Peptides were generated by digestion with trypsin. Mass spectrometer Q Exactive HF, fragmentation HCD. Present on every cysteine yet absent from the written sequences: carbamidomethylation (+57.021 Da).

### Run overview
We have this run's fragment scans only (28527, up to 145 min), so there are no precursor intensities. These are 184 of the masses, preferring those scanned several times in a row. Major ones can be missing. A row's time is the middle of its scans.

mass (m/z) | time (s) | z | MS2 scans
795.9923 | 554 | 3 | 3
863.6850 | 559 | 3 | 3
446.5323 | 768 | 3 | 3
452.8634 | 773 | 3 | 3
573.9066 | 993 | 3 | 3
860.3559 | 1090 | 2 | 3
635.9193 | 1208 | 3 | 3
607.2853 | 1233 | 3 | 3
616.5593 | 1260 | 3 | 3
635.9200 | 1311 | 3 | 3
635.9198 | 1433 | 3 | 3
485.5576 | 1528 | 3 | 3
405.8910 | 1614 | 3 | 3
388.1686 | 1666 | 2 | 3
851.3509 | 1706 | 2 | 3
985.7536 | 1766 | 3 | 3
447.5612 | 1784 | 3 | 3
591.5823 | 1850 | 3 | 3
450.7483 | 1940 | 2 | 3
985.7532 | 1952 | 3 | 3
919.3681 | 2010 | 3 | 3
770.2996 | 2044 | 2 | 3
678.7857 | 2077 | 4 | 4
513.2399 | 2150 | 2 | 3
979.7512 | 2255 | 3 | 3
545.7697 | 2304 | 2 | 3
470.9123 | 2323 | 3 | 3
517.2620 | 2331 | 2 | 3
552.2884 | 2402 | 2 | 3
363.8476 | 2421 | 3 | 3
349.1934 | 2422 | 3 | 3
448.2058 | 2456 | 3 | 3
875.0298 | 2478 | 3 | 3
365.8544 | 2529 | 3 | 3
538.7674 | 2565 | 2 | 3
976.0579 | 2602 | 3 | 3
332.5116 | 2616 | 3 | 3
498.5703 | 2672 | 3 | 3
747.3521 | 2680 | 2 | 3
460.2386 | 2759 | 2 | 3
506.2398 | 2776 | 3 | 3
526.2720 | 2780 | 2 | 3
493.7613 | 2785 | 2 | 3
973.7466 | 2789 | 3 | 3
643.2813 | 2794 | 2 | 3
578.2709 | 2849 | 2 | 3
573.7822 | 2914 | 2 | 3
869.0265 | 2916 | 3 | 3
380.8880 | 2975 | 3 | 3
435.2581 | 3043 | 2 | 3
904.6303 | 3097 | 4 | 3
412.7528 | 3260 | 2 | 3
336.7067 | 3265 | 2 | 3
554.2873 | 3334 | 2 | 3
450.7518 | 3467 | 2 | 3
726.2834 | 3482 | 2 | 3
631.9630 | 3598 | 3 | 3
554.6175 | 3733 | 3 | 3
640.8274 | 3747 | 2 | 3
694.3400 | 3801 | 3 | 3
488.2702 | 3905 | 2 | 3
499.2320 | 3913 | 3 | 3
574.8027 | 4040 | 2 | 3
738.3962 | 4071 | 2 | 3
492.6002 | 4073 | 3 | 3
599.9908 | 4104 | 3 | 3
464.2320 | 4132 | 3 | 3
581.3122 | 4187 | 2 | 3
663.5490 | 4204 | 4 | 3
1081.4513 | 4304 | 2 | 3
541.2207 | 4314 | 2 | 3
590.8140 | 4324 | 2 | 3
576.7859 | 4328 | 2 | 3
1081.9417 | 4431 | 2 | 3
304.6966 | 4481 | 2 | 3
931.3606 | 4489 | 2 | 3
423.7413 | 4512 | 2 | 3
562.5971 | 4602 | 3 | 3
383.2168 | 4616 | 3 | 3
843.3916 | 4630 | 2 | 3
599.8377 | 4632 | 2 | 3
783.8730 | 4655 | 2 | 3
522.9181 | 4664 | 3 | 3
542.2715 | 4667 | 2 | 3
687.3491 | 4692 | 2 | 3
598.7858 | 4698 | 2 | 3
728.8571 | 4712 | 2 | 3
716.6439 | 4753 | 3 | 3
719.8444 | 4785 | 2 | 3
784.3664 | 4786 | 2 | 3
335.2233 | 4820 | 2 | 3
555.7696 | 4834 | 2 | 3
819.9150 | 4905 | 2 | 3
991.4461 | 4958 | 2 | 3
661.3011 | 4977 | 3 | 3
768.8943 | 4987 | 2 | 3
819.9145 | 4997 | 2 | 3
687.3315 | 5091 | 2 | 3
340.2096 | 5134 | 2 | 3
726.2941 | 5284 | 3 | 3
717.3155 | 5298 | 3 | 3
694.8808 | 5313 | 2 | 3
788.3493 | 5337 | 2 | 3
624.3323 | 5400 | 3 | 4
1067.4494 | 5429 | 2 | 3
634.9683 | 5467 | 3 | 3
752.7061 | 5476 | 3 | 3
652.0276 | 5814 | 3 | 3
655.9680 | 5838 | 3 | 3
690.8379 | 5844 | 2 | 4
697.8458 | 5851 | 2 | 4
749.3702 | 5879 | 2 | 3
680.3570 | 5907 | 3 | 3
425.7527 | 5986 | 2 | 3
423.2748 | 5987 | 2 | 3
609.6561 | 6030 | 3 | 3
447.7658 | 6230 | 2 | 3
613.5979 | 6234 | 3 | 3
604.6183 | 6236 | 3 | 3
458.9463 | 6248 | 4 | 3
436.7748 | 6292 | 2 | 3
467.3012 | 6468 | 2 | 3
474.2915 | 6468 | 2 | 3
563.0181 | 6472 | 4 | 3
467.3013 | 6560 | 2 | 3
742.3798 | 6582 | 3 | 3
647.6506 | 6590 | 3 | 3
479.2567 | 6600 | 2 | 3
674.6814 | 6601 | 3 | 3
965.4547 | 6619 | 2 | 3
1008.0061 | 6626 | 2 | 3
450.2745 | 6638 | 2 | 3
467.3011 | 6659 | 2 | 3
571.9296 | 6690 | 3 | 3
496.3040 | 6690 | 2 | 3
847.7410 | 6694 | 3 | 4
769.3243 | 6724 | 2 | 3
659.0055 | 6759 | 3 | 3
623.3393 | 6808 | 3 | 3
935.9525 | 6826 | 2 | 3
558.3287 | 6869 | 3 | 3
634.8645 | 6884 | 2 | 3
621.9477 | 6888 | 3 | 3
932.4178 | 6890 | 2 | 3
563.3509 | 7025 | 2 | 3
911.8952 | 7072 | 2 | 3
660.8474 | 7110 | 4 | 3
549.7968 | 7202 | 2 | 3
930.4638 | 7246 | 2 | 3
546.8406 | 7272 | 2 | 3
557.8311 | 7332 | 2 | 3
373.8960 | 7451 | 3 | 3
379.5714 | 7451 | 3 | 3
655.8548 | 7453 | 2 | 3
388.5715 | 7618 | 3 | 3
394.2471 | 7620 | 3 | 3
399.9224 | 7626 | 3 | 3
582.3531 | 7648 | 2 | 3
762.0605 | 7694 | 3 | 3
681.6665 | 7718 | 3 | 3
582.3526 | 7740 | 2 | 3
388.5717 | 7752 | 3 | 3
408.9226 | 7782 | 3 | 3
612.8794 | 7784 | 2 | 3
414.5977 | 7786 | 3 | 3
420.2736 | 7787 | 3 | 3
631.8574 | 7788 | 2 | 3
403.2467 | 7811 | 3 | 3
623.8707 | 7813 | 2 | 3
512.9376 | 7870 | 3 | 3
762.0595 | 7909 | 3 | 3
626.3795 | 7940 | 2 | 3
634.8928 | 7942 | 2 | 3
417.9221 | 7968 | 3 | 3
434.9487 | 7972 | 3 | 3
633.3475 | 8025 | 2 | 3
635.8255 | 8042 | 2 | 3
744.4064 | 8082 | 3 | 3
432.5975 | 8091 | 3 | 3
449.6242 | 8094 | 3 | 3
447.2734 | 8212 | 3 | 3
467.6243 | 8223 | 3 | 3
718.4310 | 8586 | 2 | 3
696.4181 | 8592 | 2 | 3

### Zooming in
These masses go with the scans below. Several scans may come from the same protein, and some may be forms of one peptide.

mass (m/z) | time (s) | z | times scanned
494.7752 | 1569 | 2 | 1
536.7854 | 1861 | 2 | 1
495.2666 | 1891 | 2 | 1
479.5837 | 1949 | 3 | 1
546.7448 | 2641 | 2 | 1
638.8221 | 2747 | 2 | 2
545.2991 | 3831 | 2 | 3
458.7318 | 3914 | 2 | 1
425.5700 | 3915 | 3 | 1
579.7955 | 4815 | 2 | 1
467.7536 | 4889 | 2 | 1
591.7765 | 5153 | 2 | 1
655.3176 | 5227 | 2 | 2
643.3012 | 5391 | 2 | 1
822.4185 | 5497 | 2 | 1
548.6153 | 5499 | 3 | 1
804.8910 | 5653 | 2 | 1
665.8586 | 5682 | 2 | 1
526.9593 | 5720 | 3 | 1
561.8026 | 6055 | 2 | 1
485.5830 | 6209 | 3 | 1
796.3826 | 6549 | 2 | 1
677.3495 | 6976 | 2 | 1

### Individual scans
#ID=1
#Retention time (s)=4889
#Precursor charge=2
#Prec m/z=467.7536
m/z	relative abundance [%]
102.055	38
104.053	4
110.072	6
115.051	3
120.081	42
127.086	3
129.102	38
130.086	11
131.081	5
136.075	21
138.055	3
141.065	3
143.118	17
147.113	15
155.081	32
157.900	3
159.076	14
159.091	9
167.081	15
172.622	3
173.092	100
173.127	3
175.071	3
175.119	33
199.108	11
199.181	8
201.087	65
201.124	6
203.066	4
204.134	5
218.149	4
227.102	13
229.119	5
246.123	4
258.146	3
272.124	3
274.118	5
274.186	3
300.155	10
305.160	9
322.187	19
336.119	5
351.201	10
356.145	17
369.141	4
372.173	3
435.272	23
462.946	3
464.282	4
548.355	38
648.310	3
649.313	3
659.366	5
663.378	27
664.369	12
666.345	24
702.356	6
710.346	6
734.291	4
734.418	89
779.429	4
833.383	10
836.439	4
Interpretation: AEADLIFR
Chance of being right: 0.99
Other possibilities: -
Labelled peaks: 175.119: y1, 322.187: y2, 435.272: y3, 548.355: y4, 663.378: y5, 734.418: y6, 201.087: b2, 272.124: b3, 305.160: y2-NH3, 369.141: b4-H2O, 173.092: a2, 201.124: internal DL-CO, 229.119: internal DL, 300.155: internal ADL, 102.055: imm(E), 120.081: imm(F)

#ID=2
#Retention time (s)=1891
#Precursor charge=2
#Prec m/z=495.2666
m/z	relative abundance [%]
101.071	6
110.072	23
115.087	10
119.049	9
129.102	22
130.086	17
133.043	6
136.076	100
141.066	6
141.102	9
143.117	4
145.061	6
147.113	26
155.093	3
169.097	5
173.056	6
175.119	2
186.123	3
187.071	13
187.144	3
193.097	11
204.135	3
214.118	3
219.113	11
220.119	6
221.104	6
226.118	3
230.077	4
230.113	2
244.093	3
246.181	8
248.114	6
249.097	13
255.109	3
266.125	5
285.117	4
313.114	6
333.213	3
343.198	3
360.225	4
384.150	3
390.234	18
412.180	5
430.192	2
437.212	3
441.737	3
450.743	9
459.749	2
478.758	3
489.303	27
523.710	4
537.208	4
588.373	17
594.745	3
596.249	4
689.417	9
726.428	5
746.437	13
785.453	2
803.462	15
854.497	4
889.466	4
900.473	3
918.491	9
Interpretation: AN[+0.9840]GGTVVGSVK
Chance of being right: 0.99
Other possibilities: -
Labelled peaks: 147.113: y1, 246.181: y2, 333.213: y3, 390.234: y4, 489.303: y5, 588.373: y6, 689.417: y7, 746.437: y8, 803.462: y9, 918.491: y10, 459.749: y10++, 187.071: b2, 244.093: b3, 129.102: y1-H2O, 130.086: y1-NH3, 785.453: y9-H2O, 900.473: y10-H2O, 450.743: y10-H2O++, 384.150: b5-H2O, 230.077: internal N[+0.9840]GG, 343.198: internal VVGS

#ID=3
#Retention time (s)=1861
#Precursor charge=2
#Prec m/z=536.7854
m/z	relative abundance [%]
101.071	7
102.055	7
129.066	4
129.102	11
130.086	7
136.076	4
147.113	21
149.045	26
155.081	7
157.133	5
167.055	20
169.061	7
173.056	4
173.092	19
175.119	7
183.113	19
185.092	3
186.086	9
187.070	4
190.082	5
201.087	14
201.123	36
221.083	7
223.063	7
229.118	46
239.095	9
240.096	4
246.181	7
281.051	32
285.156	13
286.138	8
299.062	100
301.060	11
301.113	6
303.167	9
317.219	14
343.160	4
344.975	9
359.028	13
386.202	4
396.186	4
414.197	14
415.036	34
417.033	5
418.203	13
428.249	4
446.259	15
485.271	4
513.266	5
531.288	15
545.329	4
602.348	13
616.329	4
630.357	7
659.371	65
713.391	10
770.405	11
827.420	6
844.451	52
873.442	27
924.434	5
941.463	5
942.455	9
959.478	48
Interpretation: IDGQGGVEAVK
Chance of being right: 0.99
Other possibilities: -
Labelled peaks: 147.113: y1, 246.181: y2, 317.219: y3, 446.259: y4, 545.329: y5, 602.348: y6, 659.371: y7, 844.451: y9, 959.478: y10, 229.118: b2, 286.138: b3, 414.197: b4, 129.102: y1-H2O, 130.086: y1-NH3, 428.249: y4-H2O, 770.405: y8-NH3, 827.420: y9-NH3, 941.463: y10-H2O, 942.455: y10-NH3, 396.186: b4-H2O, 201.123: a2, 386.202: a4, 173.056: internal DG, 173.092: internal EA-CO, 186.086: internal GQ, 201.087: internal EA, 301.113: internal DGQ, 343.160: internal GGVE, 101.071: imm(Q), 102.055: imm(E)

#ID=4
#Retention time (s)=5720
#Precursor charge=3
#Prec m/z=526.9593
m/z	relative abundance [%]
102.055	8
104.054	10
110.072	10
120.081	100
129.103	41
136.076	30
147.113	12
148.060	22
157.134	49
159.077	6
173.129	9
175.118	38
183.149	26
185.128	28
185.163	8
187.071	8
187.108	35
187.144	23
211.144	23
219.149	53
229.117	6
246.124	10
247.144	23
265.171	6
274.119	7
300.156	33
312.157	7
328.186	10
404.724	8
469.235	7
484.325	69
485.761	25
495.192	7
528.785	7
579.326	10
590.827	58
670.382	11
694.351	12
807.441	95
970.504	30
Interpretation: LADVPIYHADPIVR
Chance of being right: 0.99
Other possibilities: -
Labelled peaks: 175.118: y1, 484.325: y4, 670.382: y6, 807.441: y7, 970.504: y8, 485.761: y8++, 590.827: y10++, 185.128: b2, 300.156: b3, 157.134: a2, 159.077: internal AD-CO, 183.149: internal PI-CO, 187.071: internal AD, 211.144: internal PI, 110.072: imm(H), 136.076: imm(Y)

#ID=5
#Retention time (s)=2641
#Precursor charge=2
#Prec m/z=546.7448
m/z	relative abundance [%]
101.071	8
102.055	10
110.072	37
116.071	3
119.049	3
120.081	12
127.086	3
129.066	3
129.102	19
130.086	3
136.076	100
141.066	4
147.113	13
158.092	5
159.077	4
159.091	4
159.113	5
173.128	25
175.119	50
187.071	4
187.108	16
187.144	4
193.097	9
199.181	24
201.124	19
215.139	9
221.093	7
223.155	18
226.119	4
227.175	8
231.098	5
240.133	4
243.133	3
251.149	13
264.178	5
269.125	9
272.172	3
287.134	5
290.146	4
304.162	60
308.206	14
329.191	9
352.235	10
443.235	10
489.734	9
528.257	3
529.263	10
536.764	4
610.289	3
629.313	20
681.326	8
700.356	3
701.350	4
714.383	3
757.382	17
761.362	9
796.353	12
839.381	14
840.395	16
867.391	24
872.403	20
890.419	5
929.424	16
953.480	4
Interpretation: YGDGAWNGPR
Chance of being right: 0.99
Other possibilities: -
Labelled peaks: 175.119: y1, 272.172: y2, 329.191: y3, 443.235: y4, 629.313: y5, 700.356: y6, 757.382: y7, 872.403: y8, 929.424: y9, 221.093: b2, 158.092: y1-NH3, 193.097: a2, 269.125: internal NGP, 136.076: imm(Y), 159.091: imm(W)

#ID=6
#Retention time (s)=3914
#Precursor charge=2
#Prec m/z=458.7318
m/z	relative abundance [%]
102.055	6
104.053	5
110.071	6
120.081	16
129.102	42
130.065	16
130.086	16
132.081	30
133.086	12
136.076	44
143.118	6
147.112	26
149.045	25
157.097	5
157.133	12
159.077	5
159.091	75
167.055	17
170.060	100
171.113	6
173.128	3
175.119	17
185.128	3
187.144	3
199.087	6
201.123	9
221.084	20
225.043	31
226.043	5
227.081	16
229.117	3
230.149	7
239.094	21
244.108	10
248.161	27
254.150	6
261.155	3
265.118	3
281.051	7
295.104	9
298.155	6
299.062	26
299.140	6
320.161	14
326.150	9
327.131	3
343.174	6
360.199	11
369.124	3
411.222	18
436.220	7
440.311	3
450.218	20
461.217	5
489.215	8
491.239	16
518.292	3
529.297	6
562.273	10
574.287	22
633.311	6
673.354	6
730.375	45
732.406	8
Interpretation: WGVYYTK
Chance of being right: 0.99
Other possibilities: -
Labelled peaks: 147.112: y1, 248.161: y2, 411.222: y3, 574.287: y4, 673.354: y5, 730.375: y6, 244.108: b2, 343.174: b3, 129.102: y1-H2O, 130.086: y1-NH3, 230.149: y2-H2O, 450.218: precursor-NH3++, 320.161: internal GVY, 136.076: imm(Y), 159.091: imm(W)

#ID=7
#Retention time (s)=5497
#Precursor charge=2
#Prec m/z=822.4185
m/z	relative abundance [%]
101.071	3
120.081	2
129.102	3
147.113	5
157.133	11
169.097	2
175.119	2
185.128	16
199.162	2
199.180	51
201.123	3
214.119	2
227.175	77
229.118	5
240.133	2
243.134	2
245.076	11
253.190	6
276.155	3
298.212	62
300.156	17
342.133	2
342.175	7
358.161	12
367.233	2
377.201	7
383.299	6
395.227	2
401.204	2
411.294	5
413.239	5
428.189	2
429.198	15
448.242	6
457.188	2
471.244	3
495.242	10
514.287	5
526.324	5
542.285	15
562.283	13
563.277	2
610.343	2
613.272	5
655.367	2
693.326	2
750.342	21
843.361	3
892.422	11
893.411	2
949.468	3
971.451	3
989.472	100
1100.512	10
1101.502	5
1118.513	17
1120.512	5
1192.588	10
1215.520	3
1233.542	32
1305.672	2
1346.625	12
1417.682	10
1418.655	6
Interpretation: LLALDEPAAGMNATEK
Chance of being right: 0.99
Other possibilities: -
Labelled peaks: 147.113: y1, 276.155: y2, 377.201: y3, 448.242: y4, 562.283: y5, 693.326: y6, 750.342: y7, 892.422: y9, 989.472: y10, 495.242: y10++, 1118.513: y11, 1233.542: y12, 1346.625: y13, 227.175: b2, 298.212: b3, 411.294: b4, 526.324: b5, 655.367: b6, 129.102: y1-H2O, 971.451: y10-H2O, 1100.512: y11-H2O, 1215.520: y12-H2O, 199.180: a2, 383.299: a4, 157.133: internal LA-CO, 169.097: internal PA, 185.128: internal LA, 201.123: internal LD-CO, 229.118: internal LD, 240.133: internal PAA, 245.076: internal DE, 300.156: internal ALD, 358.161: internal LDE, 413.239: internal LALD, 429.198: internal ALDE

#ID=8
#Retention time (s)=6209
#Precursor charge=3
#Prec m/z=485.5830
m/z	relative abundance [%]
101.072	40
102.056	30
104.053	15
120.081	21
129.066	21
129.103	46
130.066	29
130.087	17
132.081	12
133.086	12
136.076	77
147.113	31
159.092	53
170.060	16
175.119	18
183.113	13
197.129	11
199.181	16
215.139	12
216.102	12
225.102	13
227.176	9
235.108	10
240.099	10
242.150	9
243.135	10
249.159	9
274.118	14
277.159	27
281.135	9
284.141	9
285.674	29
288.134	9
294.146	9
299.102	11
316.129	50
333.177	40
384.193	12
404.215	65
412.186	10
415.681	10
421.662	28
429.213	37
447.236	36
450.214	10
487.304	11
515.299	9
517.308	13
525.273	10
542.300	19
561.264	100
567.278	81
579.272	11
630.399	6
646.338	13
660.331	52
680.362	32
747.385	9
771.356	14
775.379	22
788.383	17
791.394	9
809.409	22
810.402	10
Interpretation: KISWMEIYAGEK
Chance of being right: 0.99
Other possibilities: -
Labelled peaks: 147.113: y1, 333.177: y3, 404.215: y4, 567.278: y5, 284.141: y5++, 680.362: y6, 809.409: y7, 515.299: b4, 646.338: b5, 775.379: b6, 129.103: y1-H2O, 130.087: y1-NH3, 791.394: y7-H2O, 487.304: a4, 747.385: a6, 102.056: imm(E), 104.053: imm(M), 136.076: imm(Y), 159.092: imm(W)

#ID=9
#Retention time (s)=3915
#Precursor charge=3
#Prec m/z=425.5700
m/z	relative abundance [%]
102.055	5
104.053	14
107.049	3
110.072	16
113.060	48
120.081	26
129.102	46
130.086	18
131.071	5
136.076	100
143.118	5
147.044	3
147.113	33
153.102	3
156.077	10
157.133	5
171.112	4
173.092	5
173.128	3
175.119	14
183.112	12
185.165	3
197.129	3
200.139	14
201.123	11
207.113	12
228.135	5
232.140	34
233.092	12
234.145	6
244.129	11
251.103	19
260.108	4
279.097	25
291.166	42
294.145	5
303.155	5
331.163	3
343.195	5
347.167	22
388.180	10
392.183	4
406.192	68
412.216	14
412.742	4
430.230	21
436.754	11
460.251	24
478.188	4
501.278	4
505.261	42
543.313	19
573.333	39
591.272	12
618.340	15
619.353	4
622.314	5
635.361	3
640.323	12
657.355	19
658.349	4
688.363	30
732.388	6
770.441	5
Interpretation: KDVSLNLVDGSK
Chance of being right: 0.99
Other possibilities: -
Labelled peaks: 147.113: y1, 234.145: y2, 291.166: y3, 406.192: y4, 505.261: y5, 618.340: y6, 732.388: y7, 244.129: b2, 343.195: b3, 430.230: b4, 543.313: b5, 657.355: b6, 770.441: b7, 129.102: y1-H2O, 130.086: y1-NH3, 388.180: y4-H2O, 412.216: b4-H2O

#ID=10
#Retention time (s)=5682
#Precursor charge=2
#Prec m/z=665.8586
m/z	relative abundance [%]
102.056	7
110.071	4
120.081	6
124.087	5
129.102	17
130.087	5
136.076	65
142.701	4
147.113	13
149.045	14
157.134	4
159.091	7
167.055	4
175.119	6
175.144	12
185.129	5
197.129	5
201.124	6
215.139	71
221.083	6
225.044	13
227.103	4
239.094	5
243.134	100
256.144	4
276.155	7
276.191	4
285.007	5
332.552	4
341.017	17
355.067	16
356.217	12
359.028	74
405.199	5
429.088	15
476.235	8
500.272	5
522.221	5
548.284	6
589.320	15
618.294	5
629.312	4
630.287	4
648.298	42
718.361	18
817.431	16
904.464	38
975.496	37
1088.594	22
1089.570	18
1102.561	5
Interpretation: LELASVELAEEK
Chance of being right: 0.99
Other possibilities: -
Labelled peaks: 147.113: y1, 276.155: y2, 405.199: y3, 476.235: y4, 589.320: y5, 718.361: y6, 817.431: y7, 904.464: y8, 975.496: y9, 1088.594: y10, 243.134: b2, 356.217: b3, 129.102: y1-H2O, 130.087: y1-NH3, 215.139: a2, 157.134: internal LA-CO, 185.129: internal LA, 102.056: imm(E)

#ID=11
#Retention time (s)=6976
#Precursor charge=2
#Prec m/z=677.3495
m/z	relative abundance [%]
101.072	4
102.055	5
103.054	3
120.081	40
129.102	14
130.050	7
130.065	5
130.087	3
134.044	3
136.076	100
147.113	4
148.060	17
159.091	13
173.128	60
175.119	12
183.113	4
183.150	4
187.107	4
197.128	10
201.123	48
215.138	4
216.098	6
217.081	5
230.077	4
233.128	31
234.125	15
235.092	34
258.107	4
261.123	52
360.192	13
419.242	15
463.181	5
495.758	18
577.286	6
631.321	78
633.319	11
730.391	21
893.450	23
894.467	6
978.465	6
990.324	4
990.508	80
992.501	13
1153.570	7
Interpretation: SIYPYVPDMIR
Chance of being right: 0.99
Other possibilities: -
Labelled peaks: 175.119: y1, 419.242: y3, 631.321: y5, 730.391: y6, 893.450: y7, 990.508: y8, 495.758: y8++, 1153.570: y9, 577.286: y9++, 201.123: b2, 183.113: b2-H2O, 173.128: a2, 197.128: internal VP, 233.128: internal YP-CO, 261.123: internal YP, 360.192: internal PYV, 136.076: imm(Y)

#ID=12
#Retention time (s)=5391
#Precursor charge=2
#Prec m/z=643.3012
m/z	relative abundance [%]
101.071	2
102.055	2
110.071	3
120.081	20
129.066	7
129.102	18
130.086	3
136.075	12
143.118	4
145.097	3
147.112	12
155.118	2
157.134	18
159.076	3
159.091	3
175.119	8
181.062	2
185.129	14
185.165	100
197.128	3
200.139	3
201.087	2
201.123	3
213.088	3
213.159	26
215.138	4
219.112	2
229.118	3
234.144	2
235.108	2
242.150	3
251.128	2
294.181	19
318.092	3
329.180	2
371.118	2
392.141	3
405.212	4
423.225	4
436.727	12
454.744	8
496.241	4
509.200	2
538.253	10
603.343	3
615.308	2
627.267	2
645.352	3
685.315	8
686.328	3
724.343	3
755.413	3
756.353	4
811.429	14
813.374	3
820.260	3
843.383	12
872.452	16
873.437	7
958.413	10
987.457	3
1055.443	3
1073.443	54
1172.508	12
Interpretation: IVDDSAFDEFK
Chance of being right: 0.99
Other possibilities: -
Labelled peaks: 147.112: y1, 294.181: y2, 423.225: y3, 538.253: y4, 685.315: y5, 756.353: y6, 843.383: y7, 958.413: y8, 1073.443: y9, 1172.508: y10, 213.159: b2, 129.102: y1-H2O, 130.086: y1-NH3, 405.212: y3-H2O, 1055.443: y9-H2O, 185.165: a2, 159.076: internal SA, 219.112: internal AF, 318.092: internal DDS, 102.055: imm(E), 120.081: imm(F)

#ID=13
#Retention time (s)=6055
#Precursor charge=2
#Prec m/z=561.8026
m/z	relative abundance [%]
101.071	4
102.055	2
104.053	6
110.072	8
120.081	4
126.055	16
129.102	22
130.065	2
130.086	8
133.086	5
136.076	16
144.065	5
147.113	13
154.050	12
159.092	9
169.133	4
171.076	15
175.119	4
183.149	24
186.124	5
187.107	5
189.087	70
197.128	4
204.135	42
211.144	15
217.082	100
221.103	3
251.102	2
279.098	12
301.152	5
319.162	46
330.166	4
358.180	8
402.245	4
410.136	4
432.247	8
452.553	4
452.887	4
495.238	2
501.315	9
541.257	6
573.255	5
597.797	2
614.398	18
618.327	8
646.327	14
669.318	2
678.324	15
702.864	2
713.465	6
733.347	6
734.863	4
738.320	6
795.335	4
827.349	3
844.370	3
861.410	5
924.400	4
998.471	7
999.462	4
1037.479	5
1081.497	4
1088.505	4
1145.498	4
Interpretation: YDMVLVAVGR
Chance of being right: 0.90
Other possibilities: -
Labelled peaks: 175.119: y1, 402.245: y4, 501.315: y5, 614.398: y6, 713.465: y7, 279.098: b2, 410.136: b3, 251.102: a2, 104.053: imm(M), 136.076: imm(Y)

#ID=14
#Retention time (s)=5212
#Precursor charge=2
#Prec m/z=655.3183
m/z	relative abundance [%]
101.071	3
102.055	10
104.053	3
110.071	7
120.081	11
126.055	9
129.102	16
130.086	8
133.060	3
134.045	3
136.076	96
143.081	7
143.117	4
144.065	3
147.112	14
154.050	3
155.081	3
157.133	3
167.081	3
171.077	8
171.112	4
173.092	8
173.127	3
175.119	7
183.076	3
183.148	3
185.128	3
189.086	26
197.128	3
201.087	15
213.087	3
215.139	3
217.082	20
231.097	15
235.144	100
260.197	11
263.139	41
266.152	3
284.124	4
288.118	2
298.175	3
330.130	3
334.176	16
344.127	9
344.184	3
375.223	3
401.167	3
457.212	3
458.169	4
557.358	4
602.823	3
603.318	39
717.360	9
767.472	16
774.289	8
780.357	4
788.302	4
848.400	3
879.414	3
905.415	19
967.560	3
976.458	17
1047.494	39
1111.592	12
Interpretation: YVAAGMNPMDLK
Chance of being right: 0.99
Other possibilities: -
Labelled peaks: 147.112: y1, 260.197: y2, 375.223: y3, 603.318: y5, 717.360: y6, 848.400: y7, 905.415: y8, 976.458: y9, 1047.494: y10, 263.139: b2, 334.176: b3, 129.102: y1-H2O, 130.086: y1-NH3, 235.144: a2, 143.081: internal AA, 143.117: internal VA-CO, 171.112: internal VA, 344.127: internal PMD, 457.212: internal PMDL, 458.169: internal NPMD, 104.053: imm(M), 136.076: imm(Y)

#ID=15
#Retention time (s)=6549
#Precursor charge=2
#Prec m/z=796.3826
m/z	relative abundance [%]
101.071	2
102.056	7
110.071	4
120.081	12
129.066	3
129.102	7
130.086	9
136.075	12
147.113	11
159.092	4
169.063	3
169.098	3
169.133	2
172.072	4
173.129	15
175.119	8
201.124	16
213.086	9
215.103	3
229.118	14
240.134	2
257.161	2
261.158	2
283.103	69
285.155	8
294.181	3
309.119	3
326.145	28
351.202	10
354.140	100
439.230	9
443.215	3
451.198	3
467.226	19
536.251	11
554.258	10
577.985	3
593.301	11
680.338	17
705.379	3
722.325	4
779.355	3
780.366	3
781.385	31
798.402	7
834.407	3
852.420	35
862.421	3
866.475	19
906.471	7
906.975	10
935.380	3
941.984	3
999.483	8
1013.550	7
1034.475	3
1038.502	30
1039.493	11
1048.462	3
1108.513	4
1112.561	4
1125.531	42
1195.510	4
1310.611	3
Interpretation: [-17.0265]-QGNALSWATSGGQGFK
Chance of being right: 0.99
Other possibilities: -
Labelled peaks: 147.113: y1, 294.181: y2, 351.202: y3, 593.301: y6, 680.338: y7, 781.385: y8, 852.420: y9, 1038.502: y10, 1125.531: y11, 169.063: b2, 283.103: b3, 354.140: b4, 467.226: b5, 554.258: b6, 129.102: y1-H2O, 130.086: y1-NH3, 834.407: y9-H2O, 1108.513: y11-NH3, 536.251: b6-H2O, 722.325: b7-H2O, 326.145: a4, 439.230: a5, 172.072: internal GN, 173.129: internal LS-CO, 201.124: internal LS, 101.071: imm(Q), 120.081: imm(F), 159.092: imm(W)

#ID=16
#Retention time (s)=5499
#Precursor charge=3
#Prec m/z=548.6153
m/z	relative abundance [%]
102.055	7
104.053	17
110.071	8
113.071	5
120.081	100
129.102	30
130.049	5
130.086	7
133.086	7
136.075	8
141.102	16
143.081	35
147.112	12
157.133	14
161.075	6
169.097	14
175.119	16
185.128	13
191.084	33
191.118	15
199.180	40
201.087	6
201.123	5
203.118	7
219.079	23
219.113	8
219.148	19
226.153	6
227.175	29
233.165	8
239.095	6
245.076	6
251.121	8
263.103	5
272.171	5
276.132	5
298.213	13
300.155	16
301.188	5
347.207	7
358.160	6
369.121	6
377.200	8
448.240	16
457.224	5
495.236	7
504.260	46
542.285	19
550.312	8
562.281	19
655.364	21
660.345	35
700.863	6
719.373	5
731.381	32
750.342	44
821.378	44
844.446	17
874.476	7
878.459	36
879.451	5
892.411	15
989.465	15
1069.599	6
The same neutral mass as scan 7, in a different charge state and at about the same time. The peaks in common include scan 7's y1, y3, y4, y5, y7, y9, y10 and y10++.
Interpretation: LLALDEPAAGMNATEK
Chance of being right: 0.99
Other possibilities: -
Labelled peaks: 147.112: y1, 377.200: y3, 448.240: y4, 562.281: y5, 750.342: y7, 821.378: y8, 892.411: y9, 989.465: y10, 495.236: y10++, 227.175: b2, 298.213: b3, 655.364: b6, 129.102: y1-H2O, 130.086: y1-NH3, 199.180: a2, 300.155: internal ALD, 358.160: internal LDE, 102.055: imm(E), 104.053: imm(M)

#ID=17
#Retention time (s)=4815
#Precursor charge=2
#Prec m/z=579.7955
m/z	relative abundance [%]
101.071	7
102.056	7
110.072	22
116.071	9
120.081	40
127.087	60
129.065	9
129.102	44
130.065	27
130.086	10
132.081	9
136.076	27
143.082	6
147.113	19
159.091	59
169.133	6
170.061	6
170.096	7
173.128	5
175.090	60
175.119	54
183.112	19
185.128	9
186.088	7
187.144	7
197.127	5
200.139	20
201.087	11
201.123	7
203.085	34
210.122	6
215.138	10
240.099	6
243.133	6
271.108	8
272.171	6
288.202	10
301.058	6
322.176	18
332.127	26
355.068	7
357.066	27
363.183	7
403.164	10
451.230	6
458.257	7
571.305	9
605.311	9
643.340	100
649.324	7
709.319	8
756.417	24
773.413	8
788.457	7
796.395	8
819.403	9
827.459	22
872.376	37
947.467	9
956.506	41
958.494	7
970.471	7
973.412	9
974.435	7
Interpretation: AMEALPEELR
Chance of being right: 0.99
Other possibilities: -
Labelled peaks: 175.119: y1, 288.202: y2, 643.340: y5, 322.176: y5++, 756.417: y6, 827.459: y7, 956.506: y8, 203.085: b2, 332.127: b3, 403.164: b4, 175.090: a2, 102.056: imm(E)

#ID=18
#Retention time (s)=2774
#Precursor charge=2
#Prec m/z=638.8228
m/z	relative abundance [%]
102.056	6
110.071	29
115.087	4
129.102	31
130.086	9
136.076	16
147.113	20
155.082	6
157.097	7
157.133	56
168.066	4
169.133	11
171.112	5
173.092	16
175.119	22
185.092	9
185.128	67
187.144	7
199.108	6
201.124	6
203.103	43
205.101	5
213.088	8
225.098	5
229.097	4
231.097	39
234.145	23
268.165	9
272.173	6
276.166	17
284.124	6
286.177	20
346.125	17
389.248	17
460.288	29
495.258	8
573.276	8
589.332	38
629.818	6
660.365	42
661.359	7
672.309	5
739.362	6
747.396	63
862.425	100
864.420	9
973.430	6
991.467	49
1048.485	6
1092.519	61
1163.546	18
Interpretation: LATEDSAEAITR
Chance of being right: 0.99
Other possibilities: -
Labelled peaks: 175.119: y1, 276.166: y2, 389.248: y3, 460.288: y4, 589.332: y5, 660.365: y6, 747.396: y7, 862.425: y8, 991.467: y9, 1092.519: y10, 1163.546: y11, 185.128: b2, 286.177: b3, 573.276: y11-H2O++, 268.165: b3-H2O, 157.133: a2, 629.818: precursor-H2O++, 155.082: internal AT-H2O, 173.092: internal AT, 203.103: internal TE-CO, 213.088: internal TE-H2O, 231.097: internal TE, 346.125: internal TED, 102.056: imm(E)

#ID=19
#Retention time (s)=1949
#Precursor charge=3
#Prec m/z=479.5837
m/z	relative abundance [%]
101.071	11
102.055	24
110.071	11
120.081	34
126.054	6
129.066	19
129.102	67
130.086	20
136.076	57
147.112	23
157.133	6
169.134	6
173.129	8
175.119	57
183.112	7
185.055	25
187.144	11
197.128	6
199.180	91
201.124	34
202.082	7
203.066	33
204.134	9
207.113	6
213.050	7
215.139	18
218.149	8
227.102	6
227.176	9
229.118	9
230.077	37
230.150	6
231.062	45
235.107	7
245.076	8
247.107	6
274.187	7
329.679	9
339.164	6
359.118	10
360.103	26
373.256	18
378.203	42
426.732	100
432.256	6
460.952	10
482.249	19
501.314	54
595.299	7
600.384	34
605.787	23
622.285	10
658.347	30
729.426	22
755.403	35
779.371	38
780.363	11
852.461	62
Interpretation: LINDEPPPEKER
Chance of being right: 0.99
Other possibilities: -
Labelled peaks: 175.119: y1, 432.256: y3, 658.347: y5, 329.679: y5++, 755.403: y6, 378.203: y6++, 852.461: y7, 426.732: y7++, 605.787: y10++, 227.176: b2, 482.249: y8-H2O++, 199.180: a2, 359.118: internal NDE, 102.055: imm(E)

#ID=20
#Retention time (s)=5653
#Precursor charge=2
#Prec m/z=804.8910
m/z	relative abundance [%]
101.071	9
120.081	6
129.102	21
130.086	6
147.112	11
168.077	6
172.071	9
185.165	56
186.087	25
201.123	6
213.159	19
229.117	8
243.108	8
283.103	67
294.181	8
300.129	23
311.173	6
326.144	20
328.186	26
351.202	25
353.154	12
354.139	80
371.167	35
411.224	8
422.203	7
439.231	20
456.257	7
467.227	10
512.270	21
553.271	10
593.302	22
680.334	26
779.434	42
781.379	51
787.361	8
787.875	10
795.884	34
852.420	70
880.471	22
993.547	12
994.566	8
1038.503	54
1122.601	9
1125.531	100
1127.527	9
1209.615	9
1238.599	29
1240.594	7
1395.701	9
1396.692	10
Compared with scan 15, the neutral mass is about 17.02 Da heavier. The peaks in common include that scan's y2, y3, y6, y7, y8, y9, y10 and y11. Moved by the same mass: that scan's b4 to 371.167.
Interpretation: QGNALSWATSGGQGFK
Chance of being right: 0.99
Other possibilities: -
Labelled peaks: 147.112: y1, 294.181: y2, 351.202: y3, 593.302: y6, 680.334: y7, 781.379: y8, 852.420: y9, 1038.503: y10, 1125.531: y11, 186.087: b2, 300.129: b3, 371.167: b4, 129.102: y1-H2O, 130.086: y1-NH3, 168.077: b2-H2O, 283.103: b3-NH3, 353.154: b4-H2O, 354.139: b4-NH3, 467.227: b5-NH3, 553.271: b6-H2O, 101.071: a1, 795.884: precursor-H2O++, 172.071: internal GN, 201.123: internal LS, 243.108: internal GNA, 120.081: imm(F)

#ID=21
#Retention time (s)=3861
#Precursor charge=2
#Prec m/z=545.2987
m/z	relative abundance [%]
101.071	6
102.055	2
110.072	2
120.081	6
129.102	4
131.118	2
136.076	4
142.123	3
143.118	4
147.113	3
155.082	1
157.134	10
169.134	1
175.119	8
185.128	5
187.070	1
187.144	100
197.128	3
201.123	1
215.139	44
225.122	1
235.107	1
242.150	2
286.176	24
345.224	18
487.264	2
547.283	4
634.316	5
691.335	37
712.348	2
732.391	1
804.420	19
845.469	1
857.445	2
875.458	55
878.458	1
Interpretation: TIALGSSDGLR
Chance of being right: 0.99
Other possibilities: -
Labelled peaks: 175.119: y1, 345.224: y3, 547.283: y5, 634.316: y6, 691.335: y7, 804.420: y8, 875.458: y9, 215.139: b2, 286.176: b3, 857.445: y9-H2O, 197.128: b2-H2O, 187.144: a2, 157.134: internal IA-CO, 185.128: internal IA, 242.150: internal ALG

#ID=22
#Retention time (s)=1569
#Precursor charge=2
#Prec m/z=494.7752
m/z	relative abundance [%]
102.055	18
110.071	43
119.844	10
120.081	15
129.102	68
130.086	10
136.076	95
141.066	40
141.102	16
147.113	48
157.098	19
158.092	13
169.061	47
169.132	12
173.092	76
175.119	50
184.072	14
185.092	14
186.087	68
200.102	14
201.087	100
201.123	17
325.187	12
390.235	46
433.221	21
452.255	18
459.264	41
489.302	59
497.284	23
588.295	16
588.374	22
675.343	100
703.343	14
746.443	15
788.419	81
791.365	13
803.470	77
Compared with scan 2, this peptide measures about 0.98 Da lighter. The peaks in common include scan 2's y1, y4, y5, y6, y8 and y9. Shifted by that mass, divided by the ion's charge: scan 2's b2 to 186.087, y10++ to 459.264.
Interpretation: ANGGTVVGSVK
Chance of being right: 0.99
Other possibilities: -
Labelled peaks: 147.113: y1, 390.235: y4, 489.302: y5, 588.374: y6, 746.443: y8, 803.470: y9, 459.264: y10++, 186.087: b2, 129.102: y1-H2O, 130.086: y1-NH3, 169.061: b2-NH3, 158.092: a2

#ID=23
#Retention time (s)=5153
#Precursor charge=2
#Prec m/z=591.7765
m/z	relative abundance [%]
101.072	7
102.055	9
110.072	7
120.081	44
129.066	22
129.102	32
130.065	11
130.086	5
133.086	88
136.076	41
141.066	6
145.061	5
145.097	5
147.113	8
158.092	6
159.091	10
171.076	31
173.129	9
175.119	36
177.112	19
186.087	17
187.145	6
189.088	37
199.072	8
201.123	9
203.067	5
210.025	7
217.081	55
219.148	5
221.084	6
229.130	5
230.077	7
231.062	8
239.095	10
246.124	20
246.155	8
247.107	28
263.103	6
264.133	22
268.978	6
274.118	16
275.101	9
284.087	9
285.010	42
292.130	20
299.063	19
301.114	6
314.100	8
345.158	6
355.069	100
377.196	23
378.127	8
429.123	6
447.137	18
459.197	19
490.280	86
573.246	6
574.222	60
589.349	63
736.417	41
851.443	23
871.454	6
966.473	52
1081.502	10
Interpretation: TDDDFVIMAR
Chance of being right: 0.99
Other possibilities: -
Labelled peaks: 175.119: y1, 246.155: y2, 377.196: y3, 490.280: y4, 589.349: y5, 736.417: y6, 851.443: y7, 966.473: y8, 1081.502: y9, 217.081: b2, 447.137: b4, 158.092: y1-NH3, 229.130: y2-NH3, 199.072: b2-H2O, 314.100: b3-H2O, 429.123: b4-H2O, 189.088: a2, 378.127: internal DDF, 120.081: imm(F)

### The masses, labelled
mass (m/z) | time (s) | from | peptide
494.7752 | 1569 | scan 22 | ANGGTVVGSVK
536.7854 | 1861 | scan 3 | IDGQGGVEAVK
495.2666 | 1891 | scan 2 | AN[+0.9840]GGTVVGSVK
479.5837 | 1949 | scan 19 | LINDEPPPEKER
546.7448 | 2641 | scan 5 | YGDGAWNGPR
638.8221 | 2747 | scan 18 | LATEDSAEAITR
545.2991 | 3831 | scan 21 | TIALGSSDGLR
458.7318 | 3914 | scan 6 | WGVYYTK
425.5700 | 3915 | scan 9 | KDVSLNLVDGSK
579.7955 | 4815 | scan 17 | AMEALPEELR
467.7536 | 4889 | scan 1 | AEADLIFR
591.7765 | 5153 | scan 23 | TDDDFVIMAR
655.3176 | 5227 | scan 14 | YVAAGMNPMDLK
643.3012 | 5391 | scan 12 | IVDDSAFDEFK
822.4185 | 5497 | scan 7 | LLALDEPAAGMNATEK
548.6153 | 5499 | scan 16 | LLALDEPAAGMNATEK
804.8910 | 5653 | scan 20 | QGNALSWATSGGQGFK
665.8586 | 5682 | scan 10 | LELASVELAEEK
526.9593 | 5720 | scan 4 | LADVPIYHADPIVR
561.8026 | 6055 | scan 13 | YDMVLVAVGR
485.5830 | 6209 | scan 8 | KISWMEIYAGEK
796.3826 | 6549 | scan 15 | [-17.0265]-QGNALSWATSGGQGFK
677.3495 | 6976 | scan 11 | SIYPYVPDMIR